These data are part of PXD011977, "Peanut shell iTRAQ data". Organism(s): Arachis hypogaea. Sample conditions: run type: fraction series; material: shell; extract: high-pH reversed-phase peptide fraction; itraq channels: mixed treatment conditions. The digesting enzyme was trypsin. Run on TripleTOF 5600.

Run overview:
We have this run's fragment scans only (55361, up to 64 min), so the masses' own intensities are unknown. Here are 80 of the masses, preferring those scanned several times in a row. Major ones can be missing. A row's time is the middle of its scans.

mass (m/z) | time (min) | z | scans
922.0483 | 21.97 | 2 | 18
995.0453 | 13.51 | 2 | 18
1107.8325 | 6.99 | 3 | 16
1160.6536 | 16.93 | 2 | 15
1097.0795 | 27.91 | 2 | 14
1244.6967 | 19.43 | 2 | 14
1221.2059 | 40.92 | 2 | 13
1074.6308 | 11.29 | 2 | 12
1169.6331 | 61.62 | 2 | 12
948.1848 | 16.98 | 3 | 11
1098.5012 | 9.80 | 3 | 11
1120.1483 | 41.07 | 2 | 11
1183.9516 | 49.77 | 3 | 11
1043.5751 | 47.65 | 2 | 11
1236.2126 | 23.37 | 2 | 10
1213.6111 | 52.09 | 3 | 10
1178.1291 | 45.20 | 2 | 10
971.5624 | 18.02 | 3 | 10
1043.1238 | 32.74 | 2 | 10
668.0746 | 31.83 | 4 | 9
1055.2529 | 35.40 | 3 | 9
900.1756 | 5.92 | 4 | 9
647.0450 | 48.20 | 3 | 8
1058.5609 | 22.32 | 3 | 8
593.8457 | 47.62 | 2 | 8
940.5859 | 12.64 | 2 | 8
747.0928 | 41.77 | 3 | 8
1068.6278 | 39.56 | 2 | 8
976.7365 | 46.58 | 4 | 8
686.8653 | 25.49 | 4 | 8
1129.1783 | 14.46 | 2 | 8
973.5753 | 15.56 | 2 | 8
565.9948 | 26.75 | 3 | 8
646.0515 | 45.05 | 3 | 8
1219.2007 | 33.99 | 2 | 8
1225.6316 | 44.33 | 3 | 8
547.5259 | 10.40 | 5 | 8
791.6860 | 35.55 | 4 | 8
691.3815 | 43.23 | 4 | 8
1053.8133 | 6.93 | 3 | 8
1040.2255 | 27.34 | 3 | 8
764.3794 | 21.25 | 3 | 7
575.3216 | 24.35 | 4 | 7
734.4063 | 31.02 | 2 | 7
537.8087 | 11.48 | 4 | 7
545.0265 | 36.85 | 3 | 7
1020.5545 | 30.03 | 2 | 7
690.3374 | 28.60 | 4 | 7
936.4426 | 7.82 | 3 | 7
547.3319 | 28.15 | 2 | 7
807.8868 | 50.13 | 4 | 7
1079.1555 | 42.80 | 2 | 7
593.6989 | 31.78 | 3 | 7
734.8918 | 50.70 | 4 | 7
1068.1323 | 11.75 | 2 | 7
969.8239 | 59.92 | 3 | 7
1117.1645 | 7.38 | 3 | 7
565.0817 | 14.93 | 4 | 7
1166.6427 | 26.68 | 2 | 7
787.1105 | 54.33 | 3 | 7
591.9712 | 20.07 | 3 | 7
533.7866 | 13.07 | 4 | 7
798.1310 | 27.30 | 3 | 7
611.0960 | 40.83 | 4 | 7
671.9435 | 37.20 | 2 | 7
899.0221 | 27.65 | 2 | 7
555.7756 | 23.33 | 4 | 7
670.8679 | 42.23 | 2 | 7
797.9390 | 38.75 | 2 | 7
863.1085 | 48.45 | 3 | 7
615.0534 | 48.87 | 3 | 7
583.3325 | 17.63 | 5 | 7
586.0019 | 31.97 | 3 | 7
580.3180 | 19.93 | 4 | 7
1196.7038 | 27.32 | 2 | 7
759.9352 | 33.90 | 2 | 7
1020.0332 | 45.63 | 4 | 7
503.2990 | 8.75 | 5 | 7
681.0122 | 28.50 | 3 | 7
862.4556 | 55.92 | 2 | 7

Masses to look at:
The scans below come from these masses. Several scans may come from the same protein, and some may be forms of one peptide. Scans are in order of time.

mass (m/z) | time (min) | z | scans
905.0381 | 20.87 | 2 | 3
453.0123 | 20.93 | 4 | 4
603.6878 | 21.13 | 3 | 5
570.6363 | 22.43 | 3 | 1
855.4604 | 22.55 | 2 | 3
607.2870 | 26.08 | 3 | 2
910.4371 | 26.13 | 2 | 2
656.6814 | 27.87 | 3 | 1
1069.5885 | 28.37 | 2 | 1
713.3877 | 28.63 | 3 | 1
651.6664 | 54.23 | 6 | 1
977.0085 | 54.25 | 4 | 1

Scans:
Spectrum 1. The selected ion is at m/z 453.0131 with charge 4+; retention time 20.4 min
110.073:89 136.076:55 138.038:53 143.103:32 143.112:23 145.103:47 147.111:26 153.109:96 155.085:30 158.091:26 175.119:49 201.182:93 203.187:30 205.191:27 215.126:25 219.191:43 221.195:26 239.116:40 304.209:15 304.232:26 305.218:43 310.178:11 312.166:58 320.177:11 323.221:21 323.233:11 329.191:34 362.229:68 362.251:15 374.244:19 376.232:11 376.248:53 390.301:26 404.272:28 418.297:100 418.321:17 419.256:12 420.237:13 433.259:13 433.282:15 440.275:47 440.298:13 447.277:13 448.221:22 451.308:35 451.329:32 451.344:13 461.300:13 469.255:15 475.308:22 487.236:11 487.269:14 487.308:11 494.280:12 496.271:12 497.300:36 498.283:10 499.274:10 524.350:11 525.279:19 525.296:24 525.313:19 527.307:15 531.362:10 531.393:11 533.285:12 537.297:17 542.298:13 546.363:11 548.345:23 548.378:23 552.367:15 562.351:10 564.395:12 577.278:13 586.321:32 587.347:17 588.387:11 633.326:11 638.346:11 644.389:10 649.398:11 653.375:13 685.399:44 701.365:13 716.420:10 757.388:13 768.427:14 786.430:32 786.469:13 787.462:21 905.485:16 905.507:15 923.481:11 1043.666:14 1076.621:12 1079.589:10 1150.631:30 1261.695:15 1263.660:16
Assignments: y1 +R = 175.119; y3 +PG = 329.191; y5 +GT = 487.269; y6 +V = 586.321; y7 +V = 685.399; y11 = 1079.589; y12 +A = 1150.631; b1 +[iTRAQ8plex]-I = 418.297; y1-NH3 = 158.091; y3-NH3 = 312.166; y5-H2O = 469.255; y8-H2O = 768.427; y9-H2O = 905.485; a1 = 390.301; immonium H = 110.073
ID: [iTRAQ8plex]-ILQAGVHTVVGTPGR
Conf.: 0.99
From: RNA helicase (Ahy_B09g095296, A0A444XDG9)

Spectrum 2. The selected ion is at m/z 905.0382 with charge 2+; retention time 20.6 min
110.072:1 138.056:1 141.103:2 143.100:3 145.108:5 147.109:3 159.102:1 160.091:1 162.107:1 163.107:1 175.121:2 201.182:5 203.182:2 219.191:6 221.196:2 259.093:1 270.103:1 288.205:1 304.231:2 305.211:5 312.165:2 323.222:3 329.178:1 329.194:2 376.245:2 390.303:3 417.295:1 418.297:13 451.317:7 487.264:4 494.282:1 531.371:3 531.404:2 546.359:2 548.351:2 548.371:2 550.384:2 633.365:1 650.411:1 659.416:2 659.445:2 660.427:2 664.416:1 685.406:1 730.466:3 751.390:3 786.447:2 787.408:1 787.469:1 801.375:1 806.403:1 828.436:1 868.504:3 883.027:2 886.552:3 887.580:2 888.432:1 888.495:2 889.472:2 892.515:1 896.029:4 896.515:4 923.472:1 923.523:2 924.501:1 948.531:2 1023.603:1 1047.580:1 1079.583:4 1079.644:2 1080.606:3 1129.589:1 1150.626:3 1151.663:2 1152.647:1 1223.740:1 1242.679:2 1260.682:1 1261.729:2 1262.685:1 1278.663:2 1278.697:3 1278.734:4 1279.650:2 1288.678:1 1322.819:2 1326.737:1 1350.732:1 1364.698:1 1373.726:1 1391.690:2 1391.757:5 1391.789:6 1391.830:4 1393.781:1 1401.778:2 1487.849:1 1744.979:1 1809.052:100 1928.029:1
The same neutral mass as scan 1, at another charge and at about the same time. The peaks in common include that scan's b1, y1, y3, y5, y7, y11 and y12.
Assignments: y1 +R = 175.121; y3 +PG = 329.194; y5 +GT = 487.264; y7 +VV = 685.406; y8 +T = 786.447; y9 +H = 923.523; y11 +GV = 1079.583; y12 +A = 1150.626; y13 +Q = 1278.697; y14 +L = 1391.789; b1 +[iTRAQ8plex]-I = 418.297; b2 +L = 531.371; b3 +Q = 659.445; b4 +A = 730.466; b6 +GV = 886.552; b9 +HTV = 1223.740; b10 +V = 1322.819; y3-NH3 = 312.165; y13-H2O = 1260.682; a1 = 390.303; precursor-H2O++ = 896.029; precursor-NH3++ = 896.515; immonium H = 110.072; intact tag = 305.211
ID: [iTRAQ8plex]-ILQAGVHTVVGTPGR
Conf.: 0.99
From: RNA helicase (Ahy_B09g095296, A0A444XDG9)

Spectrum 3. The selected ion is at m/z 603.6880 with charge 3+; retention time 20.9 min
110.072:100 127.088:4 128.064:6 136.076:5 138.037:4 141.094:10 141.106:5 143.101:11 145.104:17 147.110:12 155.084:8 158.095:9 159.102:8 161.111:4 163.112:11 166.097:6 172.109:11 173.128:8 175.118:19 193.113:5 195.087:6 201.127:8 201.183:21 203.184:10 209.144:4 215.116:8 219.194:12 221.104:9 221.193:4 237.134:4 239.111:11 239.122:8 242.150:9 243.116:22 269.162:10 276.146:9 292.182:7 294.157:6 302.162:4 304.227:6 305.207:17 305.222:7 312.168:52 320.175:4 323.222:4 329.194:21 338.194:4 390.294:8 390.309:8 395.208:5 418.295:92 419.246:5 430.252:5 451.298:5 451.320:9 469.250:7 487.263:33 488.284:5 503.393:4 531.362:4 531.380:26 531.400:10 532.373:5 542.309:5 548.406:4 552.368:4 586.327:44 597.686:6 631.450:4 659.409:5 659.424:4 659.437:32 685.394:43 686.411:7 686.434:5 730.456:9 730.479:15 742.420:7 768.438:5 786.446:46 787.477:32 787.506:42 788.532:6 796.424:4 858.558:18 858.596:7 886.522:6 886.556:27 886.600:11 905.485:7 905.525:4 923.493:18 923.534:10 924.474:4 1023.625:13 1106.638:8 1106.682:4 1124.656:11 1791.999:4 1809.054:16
The same neutral mass as scan 1, in a different charge state. The peaks in common include scan 1's b1, y1, y3, y5, y6 and y7.
Assignments: y1 +R = 175.118; y3 +PG = 329.194; y5 +GT = 487.263; y6 +V = 586.327; y7 +V = 685.394; y8 +T = 786.446; y9 +H = 923.493; b1 +[iTRAQ8plex]-I = 418.295; b2 +L = 531.380; b3 +Q = 659.437; b4 +A = 730.479; b5 +G = 787.506; b6 +V = 886.556; b7 +H = 1023.625; b8 +T = 1124.656; y1-NH3 = 158.095; y2-NH3 = 215.116; y3-NH3 = 312.168; y5-H2O = 469.250; y8-H2O = 768.438; y9-H2O = 905.485; b8-H2O = 1106.682; a1 = 390.309; a2 = 503.393; a3 = 631.450; precursor-H2O+++ = 597.686; precursor = 1809.054; int HT-H2O = 221.104; int VH = 237.134; int HT = 239.111; int LQ = 242.150; int GVH = 294.157; immonium H = 110.072
ID: [iTRAQ8plex]-ILQAGVHTVVGTPGR
Conf.: 0.99
From: RNA helicase (Ahy_B09g095296, A0A444XDG9)

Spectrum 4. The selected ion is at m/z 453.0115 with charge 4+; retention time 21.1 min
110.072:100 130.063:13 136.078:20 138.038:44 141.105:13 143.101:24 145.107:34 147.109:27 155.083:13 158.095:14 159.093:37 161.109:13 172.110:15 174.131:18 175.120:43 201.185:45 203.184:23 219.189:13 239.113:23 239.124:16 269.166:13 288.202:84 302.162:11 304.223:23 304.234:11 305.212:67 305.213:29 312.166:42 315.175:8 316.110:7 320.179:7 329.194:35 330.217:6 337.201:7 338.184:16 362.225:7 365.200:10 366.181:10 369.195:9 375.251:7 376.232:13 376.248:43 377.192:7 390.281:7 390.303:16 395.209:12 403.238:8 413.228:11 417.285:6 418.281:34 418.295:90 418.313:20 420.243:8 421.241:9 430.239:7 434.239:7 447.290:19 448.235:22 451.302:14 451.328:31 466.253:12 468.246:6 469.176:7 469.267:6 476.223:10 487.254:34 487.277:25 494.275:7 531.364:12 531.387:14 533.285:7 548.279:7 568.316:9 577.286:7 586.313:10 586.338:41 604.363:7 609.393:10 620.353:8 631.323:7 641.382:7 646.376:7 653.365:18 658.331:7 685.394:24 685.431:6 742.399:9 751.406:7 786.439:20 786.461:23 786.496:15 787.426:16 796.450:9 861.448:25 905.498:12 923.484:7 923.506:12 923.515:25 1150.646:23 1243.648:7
The same precursor as scan 1. Recurring here: that scan's b1, y1, y3, y7 and y12.
Assignments: y1 +R = 175.120; y3 +PG = 329.194; y4 +T = 430.239; y5 +G = 487.254; y6 +V = 586.338; y7 +V = 685.394; y8 +T = 786.439; y9 +H = 923.506; y12 +AGV = 1150.646; b1 +[iTRAQ8plex]-I = 418.295; b2 +L = 531.387; y1-NH3 = 158.095; y3-NH3 = 312.166; y6-H2O = 568.316; y9-H2O = 905.498; a1 = 390.303; int VHT = 338.184; immonium H = 110.072; intact tag = 305.213
ID: [iTRAQ8plex]-ILQAGVHTVVGTPGR
Conf.: 0.99
From: RNA helicase (Ahy_B09g095296, A0A444XDG9)

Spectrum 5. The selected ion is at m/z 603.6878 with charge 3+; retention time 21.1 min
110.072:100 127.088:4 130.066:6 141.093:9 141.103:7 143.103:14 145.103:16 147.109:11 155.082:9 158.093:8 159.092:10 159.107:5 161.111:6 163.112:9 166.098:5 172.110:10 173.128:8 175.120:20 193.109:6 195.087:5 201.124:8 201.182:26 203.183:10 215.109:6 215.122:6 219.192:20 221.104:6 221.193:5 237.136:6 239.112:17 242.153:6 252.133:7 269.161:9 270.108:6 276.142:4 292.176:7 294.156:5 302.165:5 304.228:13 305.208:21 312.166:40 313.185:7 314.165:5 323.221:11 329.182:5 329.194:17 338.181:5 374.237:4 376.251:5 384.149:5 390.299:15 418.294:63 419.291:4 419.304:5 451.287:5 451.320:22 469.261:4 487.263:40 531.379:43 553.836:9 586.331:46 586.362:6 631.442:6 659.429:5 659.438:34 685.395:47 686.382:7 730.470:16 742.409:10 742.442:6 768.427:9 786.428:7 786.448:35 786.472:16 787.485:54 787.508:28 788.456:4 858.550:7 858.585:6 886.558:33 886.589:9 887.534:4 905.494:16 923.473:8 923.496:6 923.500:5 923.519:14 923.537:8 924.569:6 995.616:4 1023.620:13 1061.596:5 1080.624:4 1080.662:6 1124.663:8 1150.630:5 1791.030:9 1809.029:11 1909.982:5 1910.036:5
The same precursor as scan 3 and at about the same time. The peaks in common include scan 3's b8, y1, y3, y5, y6, y7, y8 and y9.
Assignments: y1 +R = 175.120; y3 +PG = 329.194; y5 +GT = 487.263; y6 +V = 586.331; y7 +V = 685.395; y8 +T = 786.448; y9 +H = 923.500; y12 +AGV = 1150.630; b1 +[iTRAQ8plex]-I = 418.294; b2 +L = 531.379; b3 +Q = 659.438; b4 +A = 730.470; b5 +G = 787.508; b6 +V = 886.558; b7 +H = 1023.620; b8 +T = 1124.663; y1-NH3 = 158.093; y3-NH3 = 312.166; y5-H2O = 469.261; y8-H2O = 768.427; y9-H2O = 905.494; y11-H2O = 1061.596; b8-H2O++ = 553.836; a1 = 390.299; a3 = 631.442; int PG = 155.082; int TV-CO = 173.128; int TV = 201.124; int HT-H2O = 221.104; int VH = 237.136; int HT = 239.112; int GVH = 294.156; int LQA = 313.185; int VHT = 338.181; immonium H = 110.072
ID: [iTRAQ8plex]-ILQAGVHTVVGTPGR
Conf.: 0.99
From: RNA helicase (Ahy_B09g095296, A0A444XDG9)

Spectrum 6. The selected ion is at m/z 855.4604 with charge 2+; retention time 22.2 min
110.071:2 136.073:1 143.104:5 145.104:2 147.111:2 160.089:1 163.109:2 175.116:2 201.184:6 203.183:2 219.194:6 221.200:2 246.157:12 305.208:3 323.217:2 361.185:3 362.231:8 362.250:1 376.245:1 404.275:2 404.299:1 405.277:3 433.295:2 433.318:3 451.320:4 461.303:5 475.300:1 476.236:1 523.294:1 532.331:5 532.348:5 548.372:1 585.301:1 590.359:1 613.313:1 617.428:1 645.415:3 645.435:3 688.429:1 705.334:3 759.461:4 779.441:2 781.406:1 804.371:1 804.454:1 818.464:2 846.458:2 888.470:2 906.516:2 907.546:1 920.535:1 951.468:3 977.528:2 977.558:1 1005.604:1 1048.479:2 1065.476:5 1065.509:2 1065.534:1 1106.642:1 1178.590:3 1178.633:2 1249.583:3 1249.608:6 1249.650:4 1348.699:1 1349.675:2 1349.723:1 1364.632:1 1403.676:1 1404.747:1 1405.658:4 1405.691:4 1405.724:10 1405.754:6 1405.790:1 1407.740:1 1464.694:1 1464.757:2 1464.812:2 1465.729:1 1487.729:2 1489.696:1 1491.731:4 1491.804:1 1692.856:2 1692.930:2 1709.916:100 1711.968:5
Assignments: y1 +R = 175.116; y2 +A = 246.157; y3 +D = 361.185; y7 = 804.371; y8 +F = 951.468; y8++ = 476.236; y9 +N = 1065.509; y10 +I = 1178.590; y11 +A = 1249.608; y12 +V = 1348.699; b1 +[iTRAQ8plex]-G = 362.231; b2 +V = 461.303; b3 +A = 532.348; b4 +I = 645.415; b5 +N = 759.461; b7 +FV = 1005.604; b8 +T = 1106.642; b10 +QD = 1349.723; b11 +D = 1464.757; y9-NH3 = 1048.479; a4 = 617.428; precursor-H2O++ = 846.458; precursor = 1709.916
ID: [iTRAQ8plex]-GVAINFVTQDDAR
Conf.: 0.99
From: RNA helicase (Ahy_B09g095296, A0A444XDG9)

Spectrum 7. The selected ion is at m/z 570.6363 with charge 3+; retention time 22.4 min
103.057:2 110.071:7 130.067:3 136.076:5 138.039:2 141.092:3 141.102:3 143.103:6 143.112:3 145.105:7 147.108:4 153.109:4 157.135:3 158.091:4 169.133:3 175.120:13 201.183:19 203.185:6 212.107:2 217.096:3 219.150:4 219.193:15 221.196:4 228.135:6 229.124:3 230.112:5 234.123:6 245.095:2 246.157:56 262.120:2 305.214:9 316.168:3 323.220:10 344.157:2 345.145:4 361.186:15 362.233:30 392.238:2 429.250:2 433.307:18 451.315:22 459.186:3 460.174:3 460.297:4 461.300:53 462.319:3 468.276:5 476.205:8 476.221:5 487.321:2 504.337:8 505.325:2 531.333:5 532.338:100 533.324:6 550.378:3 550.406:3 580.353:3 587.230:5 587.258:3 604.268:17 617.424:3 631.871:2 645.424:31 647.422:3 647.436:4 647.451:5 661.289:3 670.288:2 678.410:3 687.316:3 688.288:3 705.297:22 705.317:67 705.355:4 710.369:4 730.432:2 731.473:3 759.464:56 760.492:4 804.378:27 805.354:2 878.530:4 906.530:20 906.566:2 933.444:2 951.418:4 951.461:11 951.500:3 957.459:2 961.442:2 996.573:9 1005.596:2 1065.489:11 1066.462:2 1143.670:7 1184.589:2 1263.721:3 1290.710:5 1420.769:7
The same neutral mass as scan 6, in a different charge state and at about the same time. The peaks in common include that scan's b5, b7, y1, y2, y3, y7, y8 and y9.
Assignments: y1 +R = 175.120; y2 +A = 246.157; y3 +D = 361.186; y4 +D = 476.205; y5 +Q = 604.268; y6 +T = 705.317; y7 +V = 804.378; y8 +F = 951.461; y9 +N = 1065.489; b1 +[iTRAQ8plex]-G = 362.233; b2 +V = 461.300; b3 +A = 532.338; b4 +I = 645.424; b5 +N = 759.464; b6 +F = 906.530; b7 +V = 1005.596; y1-NH3 = 158.091; y3-NH3 = 344.157; y4-NH3 = 459.186; y6-H2O = 687.316; y6-NH3 = 688.288; y8-H2O = 933.444; a2 = 433.307; a3 = 504.337; a4 = 617.424; a5 = 731.473; int IN = 228.135; int TQ = 230.112; int NF-CO = 234.123; int NF = 262.120; intact tag = 305.214
ID: [iTRAQ8plex]-GVAINFVTQDDAR
Conf.: 0.99
From: RNA helicase (Ahy_B09g095296, A0A444XDG9)

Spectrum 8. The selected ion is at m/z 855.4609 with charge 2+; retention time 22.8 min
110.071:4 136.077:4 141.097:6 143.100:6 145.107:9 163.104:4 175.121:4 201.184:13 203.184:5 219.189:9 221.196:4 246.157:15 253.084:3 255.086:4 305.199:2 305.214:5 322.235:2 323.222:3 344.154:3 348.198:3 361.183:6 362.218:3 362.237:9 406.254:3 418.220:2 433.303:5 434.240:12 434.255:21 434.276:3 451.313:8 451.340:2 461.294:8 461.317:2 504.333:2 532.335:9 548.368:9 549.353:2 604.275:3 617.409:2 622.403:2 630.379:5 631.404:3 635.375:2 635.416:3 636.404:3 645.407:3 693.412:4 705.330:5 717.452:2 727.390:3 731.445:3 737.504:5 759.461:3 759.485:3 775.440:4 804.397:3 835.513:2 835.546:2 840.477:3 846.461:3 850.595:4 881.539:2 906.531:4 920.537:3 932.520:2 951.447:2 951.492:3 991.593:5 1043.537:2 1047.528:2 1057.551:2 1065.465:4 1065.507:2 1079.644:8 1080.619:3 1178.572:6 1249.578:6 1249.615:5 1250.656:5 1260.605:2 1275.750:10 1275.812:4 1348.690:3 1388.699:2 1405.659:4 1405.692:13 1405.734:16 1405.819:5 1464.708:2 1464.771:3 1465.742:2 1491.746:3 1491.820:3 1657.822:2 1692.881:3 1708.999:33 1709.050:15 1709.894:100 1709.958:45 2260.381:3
The same precursor as scan 6. Shared peaks include that scan's y1, y2, y3, y8, y9, y10, y11 and y12.
Assignments: y1 +R = 175.121; y2 +A = 246.157; y3 +D = 361.183; y5 +QD = 604.275; y6 +T = 705.330; y7 +V = 804.397; y8 +F = 951.447; y9 +N = 1065.507; y10 +I = 1178.572; y11 +A = 1249.615; y12 +V = 1348.690; b1 +[iTRAQ8plex]-G = 362.237; b2 +V = 461.294; b3 +A = 532.335; b5 +IN = 759.461; b6 +F = 906.531; b11 = 1464.771; y3-NH3 = 344.154; a2 = 433.303; precursor-H2O++ = 846.461; intact tag = 305.214
ID: [iTRAQ8plex]-GVAINFVTQDDAR
Conf.: 0.99
From: RNA helicase (Ahy_B09g095296, A0A444XDG9)

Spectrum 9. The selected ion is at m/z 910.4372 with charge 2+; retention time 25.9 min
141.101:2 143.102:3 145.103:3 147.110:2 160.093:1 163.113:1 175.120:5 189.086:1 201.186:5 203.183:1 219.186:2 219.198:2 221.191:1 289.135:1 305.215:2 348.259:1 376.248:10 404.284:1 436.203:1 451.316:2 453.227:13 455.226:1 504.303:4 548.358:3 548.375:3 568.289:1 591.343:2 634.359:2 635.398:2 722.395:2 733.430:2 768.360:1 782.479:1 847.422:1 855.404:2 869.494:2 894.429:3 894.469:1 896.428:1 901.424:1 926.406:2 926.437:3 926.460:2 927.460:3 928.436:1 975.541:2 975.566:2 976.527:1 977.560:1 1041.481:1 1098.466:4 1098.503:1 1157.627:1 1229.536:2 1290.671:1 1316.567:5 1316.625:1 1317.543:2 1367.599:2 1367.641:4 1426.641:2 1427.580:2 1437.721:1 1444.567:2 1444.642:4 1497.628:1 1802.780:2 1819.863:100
Assignments: y1 +R = 175.120; y3 +FM = 453.227; y6 +SLD = 768.360; y7 +S = 855.404; y8 +A = 926.437; y9 +D = 1041.481; y10 +G = 1098.503; y11 +M = 1229.536; y12 +S = 1316.567; y13 +Q = 1444.642; b1 +[iTRAQ8plex]-A = 376.248; b2 +Q = 504.303; b3 +S = 591.343; b4 +M = 722.395; b6 +GD = 894.429; b11 = 1367.641; y2-NH3 = 289.135; y3-NH3 = 436.203; y13-NH3 = 1427.580; a1 = 348.259; precursor-H2O++ = 901.424; precursor = 1819.863; intact tag = 305.215
ID: [iTRAQ8plex]-AQSMGDASSLDFMR
Conf.: 0.99
From: Uncharacterized protein (Ahy_A07g031073, A0A445C2U4)

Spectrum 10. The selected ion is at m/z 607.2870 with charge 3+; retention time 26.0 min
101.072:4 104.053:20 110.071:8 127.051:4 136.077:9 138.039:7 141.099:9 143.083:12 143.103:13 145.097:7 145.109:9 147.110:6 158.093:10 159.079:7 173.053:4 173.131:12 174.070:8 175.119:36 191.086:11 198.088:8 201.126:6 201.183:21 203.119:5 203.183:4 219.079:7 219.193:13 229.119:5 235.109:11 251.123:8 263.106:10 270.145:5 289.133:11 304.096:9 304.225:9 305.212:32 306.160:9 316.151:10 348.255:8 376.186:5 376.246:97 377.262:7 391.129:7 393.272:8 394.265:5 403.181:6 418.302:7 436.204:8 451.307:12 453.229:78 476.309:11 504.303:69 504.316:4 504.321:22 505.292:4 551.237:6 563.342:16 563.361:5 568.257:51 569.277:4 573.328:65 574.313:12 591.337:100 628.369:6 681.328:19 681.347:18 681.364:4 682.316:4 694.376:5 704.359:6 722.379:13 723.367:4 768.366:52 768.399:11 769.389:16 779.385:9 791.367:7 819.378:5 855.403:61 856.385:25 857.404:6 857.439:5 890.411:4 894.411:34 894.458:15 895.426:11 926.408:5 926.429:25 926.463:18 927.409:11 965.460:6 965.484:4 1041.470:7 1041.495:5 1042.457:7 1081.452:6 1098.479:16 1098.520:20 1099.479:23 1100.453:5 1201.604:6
The same neutral mass as scan 9, at another charge and at about the same time. Shared peaks include scan 9's b4, y1, y3, y6, y7, y8, y9 and y10.
Assignments: y1 +R = 175.119; y2 +M = 306.160; y3 +F = 453.229; y4 +D = 568.257; y5 +L = 681.347; y6 +S = 768.366; y7 +S = 855.403; y8 +A = 926.429; y9 +D = 1041.470; y10 +G = 1098.479; b1 +[iTRAQ8plex]-A = 376.246; b2 +Q = 504.303; b3 +S = 591.337; b4 +M = 722.379; b7 +GDA = 965.460; y1-NH3 = 158.093; y2-NH3 = 289.133; y3-NH3 = 436.204; y4-NH3 = 551.237; y10-NH3 = 1081.452; b3-H2O = 573.328; b3-NH3 = 574.313; b4-H2O = 704.359; a1 = 348.255; a2 = 476.309; a3 = 563.342; int GD = 173.053; int SM-CO = 191.086; int SM = 219.079; int LD = 229.119; int MGD = 304.096; int SLD = 316.151; int LDF = 376.186; int SMGD = 391.129; int SSLD = 403.181; immonium M = 104.053; intact tag = 305.212
ID: [iTRAQ8plex]-AQSMGDASSLDFMR
Conf.: 0.99
From: Uncharacterized protein (Ahy_A07g031073, A0A445C2U4)

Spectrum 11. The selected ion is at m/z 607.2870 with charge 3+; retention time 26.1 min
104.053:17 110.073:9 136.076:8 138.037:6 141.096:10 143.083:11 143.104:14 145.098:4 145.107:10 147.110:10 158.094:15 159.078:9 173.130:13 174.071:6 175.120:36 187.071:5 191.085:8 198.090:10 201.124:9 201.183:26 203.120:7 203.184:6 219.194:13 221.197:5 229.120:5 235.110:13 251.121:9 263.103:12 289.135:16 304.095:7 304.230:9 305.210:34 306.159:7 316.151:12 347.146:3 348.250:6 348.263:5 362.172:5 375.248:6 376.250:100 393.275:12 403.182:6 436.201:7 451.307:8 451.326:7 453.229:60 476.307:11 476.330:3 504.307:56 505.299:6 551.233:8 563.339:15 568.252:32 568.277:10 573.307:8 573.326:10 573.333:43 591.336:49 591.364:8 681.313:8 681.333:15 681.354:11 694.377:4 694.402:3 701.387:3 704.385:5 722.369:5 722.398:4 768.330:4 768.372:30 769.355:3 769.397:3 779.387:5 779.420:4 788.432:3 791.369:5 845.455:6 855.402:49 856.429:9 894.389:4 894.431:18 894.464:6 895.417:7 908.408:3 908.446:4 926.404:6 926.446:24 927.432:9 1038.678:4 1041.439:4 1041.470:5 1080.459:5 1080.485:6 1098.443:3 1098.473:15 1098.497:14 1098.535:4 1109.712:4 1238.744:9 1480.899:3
Same precursor as scan 10 and at about the same time. Shared peaks include that scan's y3, y4, y5, y6, y7, y8, y9 and y10.
Assignments: y1 +R = 175.120; y2 +M = 306.159; y3 +F = 453.229; y4 +D = 568.252; y5 +L = 681.333; y6 +S = 768.372; y7 +S = 855.402; y8 +A = 926.446; y9 +D = 1041.470; y10 +G = 1098.497; b1 +[iTRAQ8plex]-A = 376.250; b2 +Q = 504.307; b3 +S = 591.336; b4 +M = 722.369; b5 +G = 779.387; b6 +D = 894.431; y1-NH3 = 158.094; y2-NH3 = 289.135; y3-NH3 = 436.201; y4-NH3 = 551.233; y8-H2O = 908.446; y10-H2O = 1080.485; b3-H2O = 573.333; a1 = 348.250; a2 = 476.307; a3 = 563.339; int SL-CO = 173.130; int DA = 187.071; int SL = 201.124; int LD = 229.120; int DF = 263.103; int MGD = 304.095; int SLD = 316.151; int SSLD = 403.182; immonium M = 104.053
ID: [iTRAQ8plex]-AQSMGDASSLDFMR
Conf.: 0.99
From: Uncharacterized protein (Ahy_A07g031073, A0A445C2U4)

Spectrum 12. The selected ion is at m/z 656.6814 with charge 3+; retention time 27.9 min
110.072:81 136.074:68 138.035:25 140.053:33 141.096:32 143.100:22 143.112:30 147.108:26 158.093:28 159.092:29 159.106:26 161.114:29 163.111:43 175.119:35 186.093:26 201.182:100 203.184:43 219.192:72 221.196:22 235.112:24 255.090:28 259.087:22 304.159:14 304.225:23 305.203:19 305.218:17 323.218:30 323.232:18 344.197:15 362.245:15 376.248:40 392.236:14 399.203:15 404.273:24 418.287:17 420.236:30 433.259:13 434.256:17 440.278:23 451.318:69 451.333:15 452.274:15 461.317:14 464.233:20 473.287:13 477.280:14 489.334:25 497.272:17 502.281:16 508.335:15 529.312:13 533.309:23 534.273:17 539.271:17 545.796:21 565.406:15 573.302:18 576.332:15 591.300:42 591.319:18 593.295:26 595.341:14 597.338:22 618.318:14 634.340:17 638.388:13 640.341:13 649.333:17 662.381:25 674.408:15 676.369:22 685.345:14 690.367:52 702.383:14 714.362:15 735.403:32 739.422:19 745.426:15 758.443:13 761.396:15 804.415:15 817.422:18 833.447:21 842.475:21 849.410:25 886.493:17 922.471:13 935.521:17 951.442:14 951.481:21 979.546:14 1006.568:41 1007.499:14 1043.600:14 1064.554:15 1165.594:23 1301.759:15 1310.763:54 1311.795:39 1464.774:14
Assignments: y1 +R = 175.119; y4 +GMT = 464.233; y6 +GI = 634.340; y9 +TDT = 951.442; y10 +I = 1064.554; y11 +T = 1165.594; b1 +[iTRAQ8plex]-D = 420.236; b2 +N = 534.273; b3 +G = 591.300; b4 +V = 690.367; y1-NH3 = 158.093; b3-H2O = 573.302; b6-H2O = 886.493
ID: [iTRAQ8plex]-DNGVITITDTGIGMTR
Conf.: 0.90
From: Uncharacterized protein (Ahy_A07g031073, A0A445C2U4)

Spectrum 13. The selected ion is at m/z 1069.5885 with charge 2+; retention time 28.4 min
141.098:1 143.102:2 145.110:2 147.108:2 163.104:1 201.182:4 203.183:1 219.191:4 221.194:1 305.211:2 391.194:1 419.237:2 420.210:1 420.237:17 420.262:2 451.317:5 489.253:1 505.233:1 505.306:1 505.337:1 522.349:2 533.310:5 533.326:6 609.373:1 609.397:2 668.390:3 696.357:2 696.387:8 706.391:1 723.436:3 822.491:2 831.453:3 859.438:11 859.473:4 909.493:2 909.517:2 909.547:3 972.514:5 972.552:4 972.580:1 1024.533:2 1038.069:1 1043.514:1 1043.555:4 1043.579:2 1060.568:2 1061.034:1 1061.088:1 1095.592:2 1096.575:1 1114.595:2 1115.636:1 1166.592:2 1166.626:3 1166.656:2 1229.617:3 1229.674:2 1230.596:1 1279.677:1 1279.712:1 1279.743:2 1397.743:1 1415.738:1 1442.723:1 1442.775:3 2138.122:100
Assignments: y1 +K[iTRAQ8plex] = 451.317; y2 +A = 522.349; y3 +S = 609.397; y4 +N = 723.436; y5 +V = 822.491; y6 +S = 909.517; y8 +AD = 1095.592; y9 +A = 1166.626; y10 +I = 1279.712; y11 +Y = 1442.775; b1 +[iTRAQ8plex]-D = 420.237; b2 +I = 533.326; b3 +Y = 696.387; b4 +Y = 859.438; b5 +I = 972.552; b6 +A = 1043.579; b7 +A = 1114.595; b8 +D = 1229.617; b10 +SV = 1415.738; y4-NH3 = 706.391; b10-H2O = 1397.743; a2 = 505.337; a3 = 668.390; a4 = 831.453; precursor-H2O++ = 1060.568; precursor-NH3++ = 1061.088; intact tag = 305.211
ID: [iTRAQ8plex]-DIYYIAADSVNSAK[iTRAQ8plex]
Conf.: 0.99
From: Uncharacterized protein (Ahy_A07g031073, A0A445C2U4)

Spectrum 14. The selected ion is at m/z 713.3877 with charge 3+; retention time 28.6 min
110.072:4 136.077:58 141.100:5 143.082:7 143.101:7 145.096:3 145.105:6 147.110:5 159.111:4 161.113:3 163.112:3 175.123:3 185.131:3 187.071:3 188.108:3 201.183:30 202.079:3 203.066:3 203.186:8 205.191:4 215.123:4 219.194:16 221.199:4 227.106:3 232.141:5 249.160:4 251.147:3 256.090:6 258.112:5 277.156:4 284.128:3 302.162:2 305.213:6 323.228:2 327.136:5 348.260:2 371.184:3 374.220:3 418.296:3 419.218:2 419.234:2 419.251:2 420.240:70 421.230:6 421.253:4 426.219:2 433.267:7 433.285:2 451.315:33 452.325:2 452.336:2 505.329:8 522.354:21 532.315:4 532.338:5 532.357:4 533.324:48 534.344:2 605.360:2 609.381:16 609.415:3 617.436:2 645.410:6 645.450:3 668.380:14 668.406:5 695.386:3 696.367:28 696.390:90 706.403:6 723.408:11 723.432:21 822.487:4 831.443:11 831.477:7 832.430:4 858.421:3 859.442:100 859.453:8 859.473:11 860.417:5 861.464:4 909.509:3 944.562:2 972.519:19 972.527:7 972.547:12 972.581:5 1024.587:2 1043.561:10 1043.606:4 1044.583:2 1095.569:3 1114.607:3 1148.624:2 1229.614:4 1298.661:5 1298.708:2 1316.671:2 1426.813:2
The same neutral mass as scan 13, at another charge and at about the same time. The peaks in common include scan 13's b4, b6, b7, b8, y1, y2, y4 and y5.
Assignments: y1 +K[iTRAQ8plex] = 451.315; y2 +A = 522.354; y3 +S = 609.381; y4 +N = 723.432; y5 +V = 822.487; b1 +[iTRAQ8plex]-D = 420.240; b2 +I = 533.324; b3 +Y = 696.390; b4 +Y = 859.453; b5 +I = 972.527; b6 +A = 1043.561; b7 +A = 1114.607; b8 +D = 1229.614; b9 +S = 1316.671; y4-NH3 = 706.403; y9-H2O = 1148.624; b9-H2O = 1298.661; a2 = 505.329; a3 = 668.380; int AA = 143.082; int AD = 187.071; int DS = 203.066; int IY-CO = 249.160; int IY = 277.156; int YY = 327.136; immonium Y = 136.077; intact tag = 305.213
ID: [iTRAQ8plex]-DIYYIAADSVNSAK[iTRAQ8plex]
Conf.: 0.99
From: Uncharacterized protein (Ahy_A07g031073, A0A445C2U4)

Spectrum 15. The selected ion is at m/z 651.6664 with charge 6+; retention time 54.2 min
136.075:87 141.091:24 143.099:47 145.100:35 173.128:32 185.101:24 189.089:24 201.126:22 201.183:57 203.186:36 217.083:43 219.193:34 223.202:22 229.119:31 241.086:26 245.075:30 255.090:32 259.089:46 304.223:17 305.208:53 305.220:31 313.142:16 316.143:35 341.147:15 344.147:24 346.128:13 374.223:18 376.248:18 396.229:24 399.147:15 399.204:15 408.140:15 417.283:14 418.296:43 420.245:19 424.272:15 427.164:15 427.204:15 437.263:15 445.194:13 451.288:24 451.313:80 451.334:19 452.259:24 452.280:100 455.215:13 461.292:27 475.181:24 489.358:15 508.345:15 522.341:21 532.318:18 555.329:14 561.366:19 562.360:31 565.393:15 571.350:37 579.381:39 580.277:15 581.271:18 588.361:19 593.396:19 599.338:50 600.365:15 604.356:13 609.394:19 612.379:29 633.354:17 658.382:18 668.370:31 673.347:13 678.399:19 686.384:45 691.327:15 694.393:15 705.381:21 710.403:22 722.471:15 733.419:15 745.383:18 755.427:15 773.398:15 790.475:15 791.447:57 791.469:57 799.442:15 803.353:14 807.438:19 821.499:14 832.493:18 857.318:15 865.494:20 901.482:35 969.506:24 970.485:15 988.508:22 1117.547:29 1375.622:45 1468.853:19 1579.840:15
Assignments: y1 +K[iTRAQ8plex] = 451.313; y2 +Q = 579.381; y3 +D = 694.393; y4 +P = 791.447; y4++ = 396.229; y5++ +K[iTRAQ8plex] = 612.379; y7 +NM = 1468.853; y8++ +E = 799.442; b1 +[iTRAQ8plex]-F = 452.280; b2 +F = 599.338; b3 +S = 686.384; b4 +S = 773.398; b5 +Q = 901.482; b6 +S = 988.508; b7 +E = 1117.547; b9 +EE = 1375.622; y2-H2O = 561.366; y2-NH3 = 562.360; b3-H2O = 668.370; b6-H2O = 970.485; a2 = 571.350; a3 = 658.382; int DEY = 408.140; int SLDE = 445.194; immonium Y = 136.075
ID: [iTRAQ8plex]-FFSSQSEEELISLDEYVENMK[iTRAQ8plex]PDQK[iTRAQ8plex]
Conf.: 0.99
From: Uncharacterized protein (Ahy_A07g031073, A0A445C2U4)

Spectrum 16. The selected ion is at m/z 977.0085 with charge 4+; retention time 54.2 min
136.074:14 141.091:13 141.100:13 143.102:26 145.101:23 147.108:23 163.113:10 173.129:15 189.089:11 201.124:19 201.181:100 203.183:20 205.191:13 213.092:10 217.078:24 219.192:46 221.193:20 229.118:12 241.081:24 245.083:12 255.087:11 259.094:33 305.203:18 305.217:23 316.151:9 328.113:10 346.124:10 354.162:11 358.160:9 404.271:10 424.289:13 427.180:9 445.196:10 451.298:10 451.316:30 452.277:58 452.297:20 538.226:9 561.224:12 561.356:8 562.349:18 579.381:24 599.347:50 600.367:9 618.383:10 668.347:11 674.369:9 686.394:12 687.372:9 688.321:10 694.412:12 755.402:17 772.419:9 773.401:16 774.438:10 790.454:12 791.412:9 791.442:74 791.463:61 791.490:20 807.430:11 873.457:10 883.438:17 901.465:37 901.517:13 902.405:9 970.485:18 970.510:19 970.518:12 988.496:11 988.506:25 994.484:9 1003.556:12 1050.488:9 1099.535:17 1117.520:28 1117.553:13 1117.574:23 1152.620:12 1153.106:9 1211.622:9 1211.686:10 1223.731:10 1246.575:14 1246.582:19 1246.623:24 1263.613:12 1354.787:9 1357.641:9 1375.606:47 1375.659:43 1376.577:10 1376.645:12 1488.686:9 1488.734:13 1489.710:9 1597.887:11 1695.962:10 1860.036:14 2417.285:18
Same neutral mass as scan 15, at another charge and at about the same time. The peaks in common include that scan's b4, b5, b6, b7, b9, y1, y2 and y4.
Assignments: y1 +K[iTRAQ8plex] = 451.316; y2 +Q = 579.381; y3 +D = 694.412; y4 +P = 791.463; y6 +MK[iTRAQ8plex] = 1354.787; y8 +EN = 1597.887; y10 +YV = 1860.036; y14++ = 1152.620; y15 +I = 2417.285; b1 +[iTRAQ8plex]-F = 452.277; b2 +F = 599.347; b3 +S = 686.394; b4 +S = 773.401; b5 +Q = 901.465; b6 +S = 988.506; b7 +E = 1117.553; b8 +E = 1246.582; b9 +E = 1375.606; b10 +L = 1488.734; y2-NH3 = 562.349; y4-NH3 = 774.438; y8-H2O++ = 790.454; b4-H2O = 755.402; b6-H2O = 970.485; b7-H2O = 1099.535; b9-H2O = 1357.641; a1 = 424.289; int SLD = 316.151; int SEE-H2O = 328.113; int SEE = 346.124; int LDE = 358.160; int SLDE = 445.196; int ENMK[iTRAQ8plex] = 807.430; immonium Y = 136.074
ID: [iTRAQ8plex]-FFSSQSEEELISLDEYVENMK[iTRAQ8plex]PDQK[iTRAQ8plex]
Conf.: 0.99
From: Uncharacterized protein (Ahy_A07g031073, A0A445C2U4)

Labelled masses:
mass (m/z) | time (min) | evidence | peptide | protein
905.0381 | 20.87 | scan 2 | [iTRAQ8plex]-ILQAGVHTVVGTPGR | RNA helicase (A0A444XDG9)
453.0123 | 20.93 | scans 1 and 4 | [iTRAQ8plex]-ILQAGVHTVVGTPGR | RNA helicase (A0A444XDG9)
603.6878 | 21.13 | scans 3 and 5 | [iTRAQ8plex]-ILQAGVHTVVGTPGR | RNA helicase (A0A444XDG9)
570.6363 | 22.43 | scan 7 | [iTRAQ8plex]-GVAINFVTQDDAR | RNA helicase (A0A444XDG9)
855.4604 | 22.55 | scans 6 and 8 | [iTRAQ8plex]-GVAINFVTQDDAR | RNA helicase (A0A444XDG9)
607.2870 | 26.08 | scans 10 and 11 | [iTRAQ8plex]-AQSMGDASSLDFMR | Uncharacterized protein (A0A445C2U4)
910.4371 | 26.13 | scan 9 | [iTRAQ8plex]-AQSMGDASSLDFMR | Uncharacterized protein (A0A445C2U4)
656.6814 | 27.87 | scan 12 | [iTRAQ8plex]-DNGVITITDTGIGMTR | Uncharacterized protein (A0A445C2U4)
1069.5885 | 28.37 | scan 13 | [iTRAQ8plex]-DIYYIAADSVNSAK[iTRAQ8plex] | Uncharacterized protein (A0A445C2U4)
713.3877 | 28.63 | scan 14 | [iTRAQ8plex]-DIYYIAADSVNSAK[iTRAQ8plex] | Uncharacterized protein (A0A445C2U4)
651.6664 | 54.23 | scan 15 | [iTRAQ8plex]-FFSSQSEEELISLDEYVENMK[iTRAQ8plex]PDQK[iTRAQ8plex] | Uncharacterized protein (A0A445C2U4)
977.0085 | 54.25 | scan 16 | [iTRAQ8plex]-FFSSQSEEELISLDEYVENMK[iTRAQ8plex]PDQK[iTRAQ8plex] | Uncharacterized protein (A0A445C2U4)

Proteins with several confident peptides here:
- Scans 1, 2, 3, 4, 5, 6, 7 and 8: 2 peptides of RNA helicase (Ahy_B09g095296, A0A444XDG9). These scans cover residues 172-186 and 395-407 of its 431 residues.
- Scans 9, 10, 11, 12, 13, 14, 15 and 16: 4 peptides of Uncharacterized protein (Ahy_A07g031073, A0A445C2U4). These scans cover residues 153-168, 522-560 and 671-684 of its 789 residues.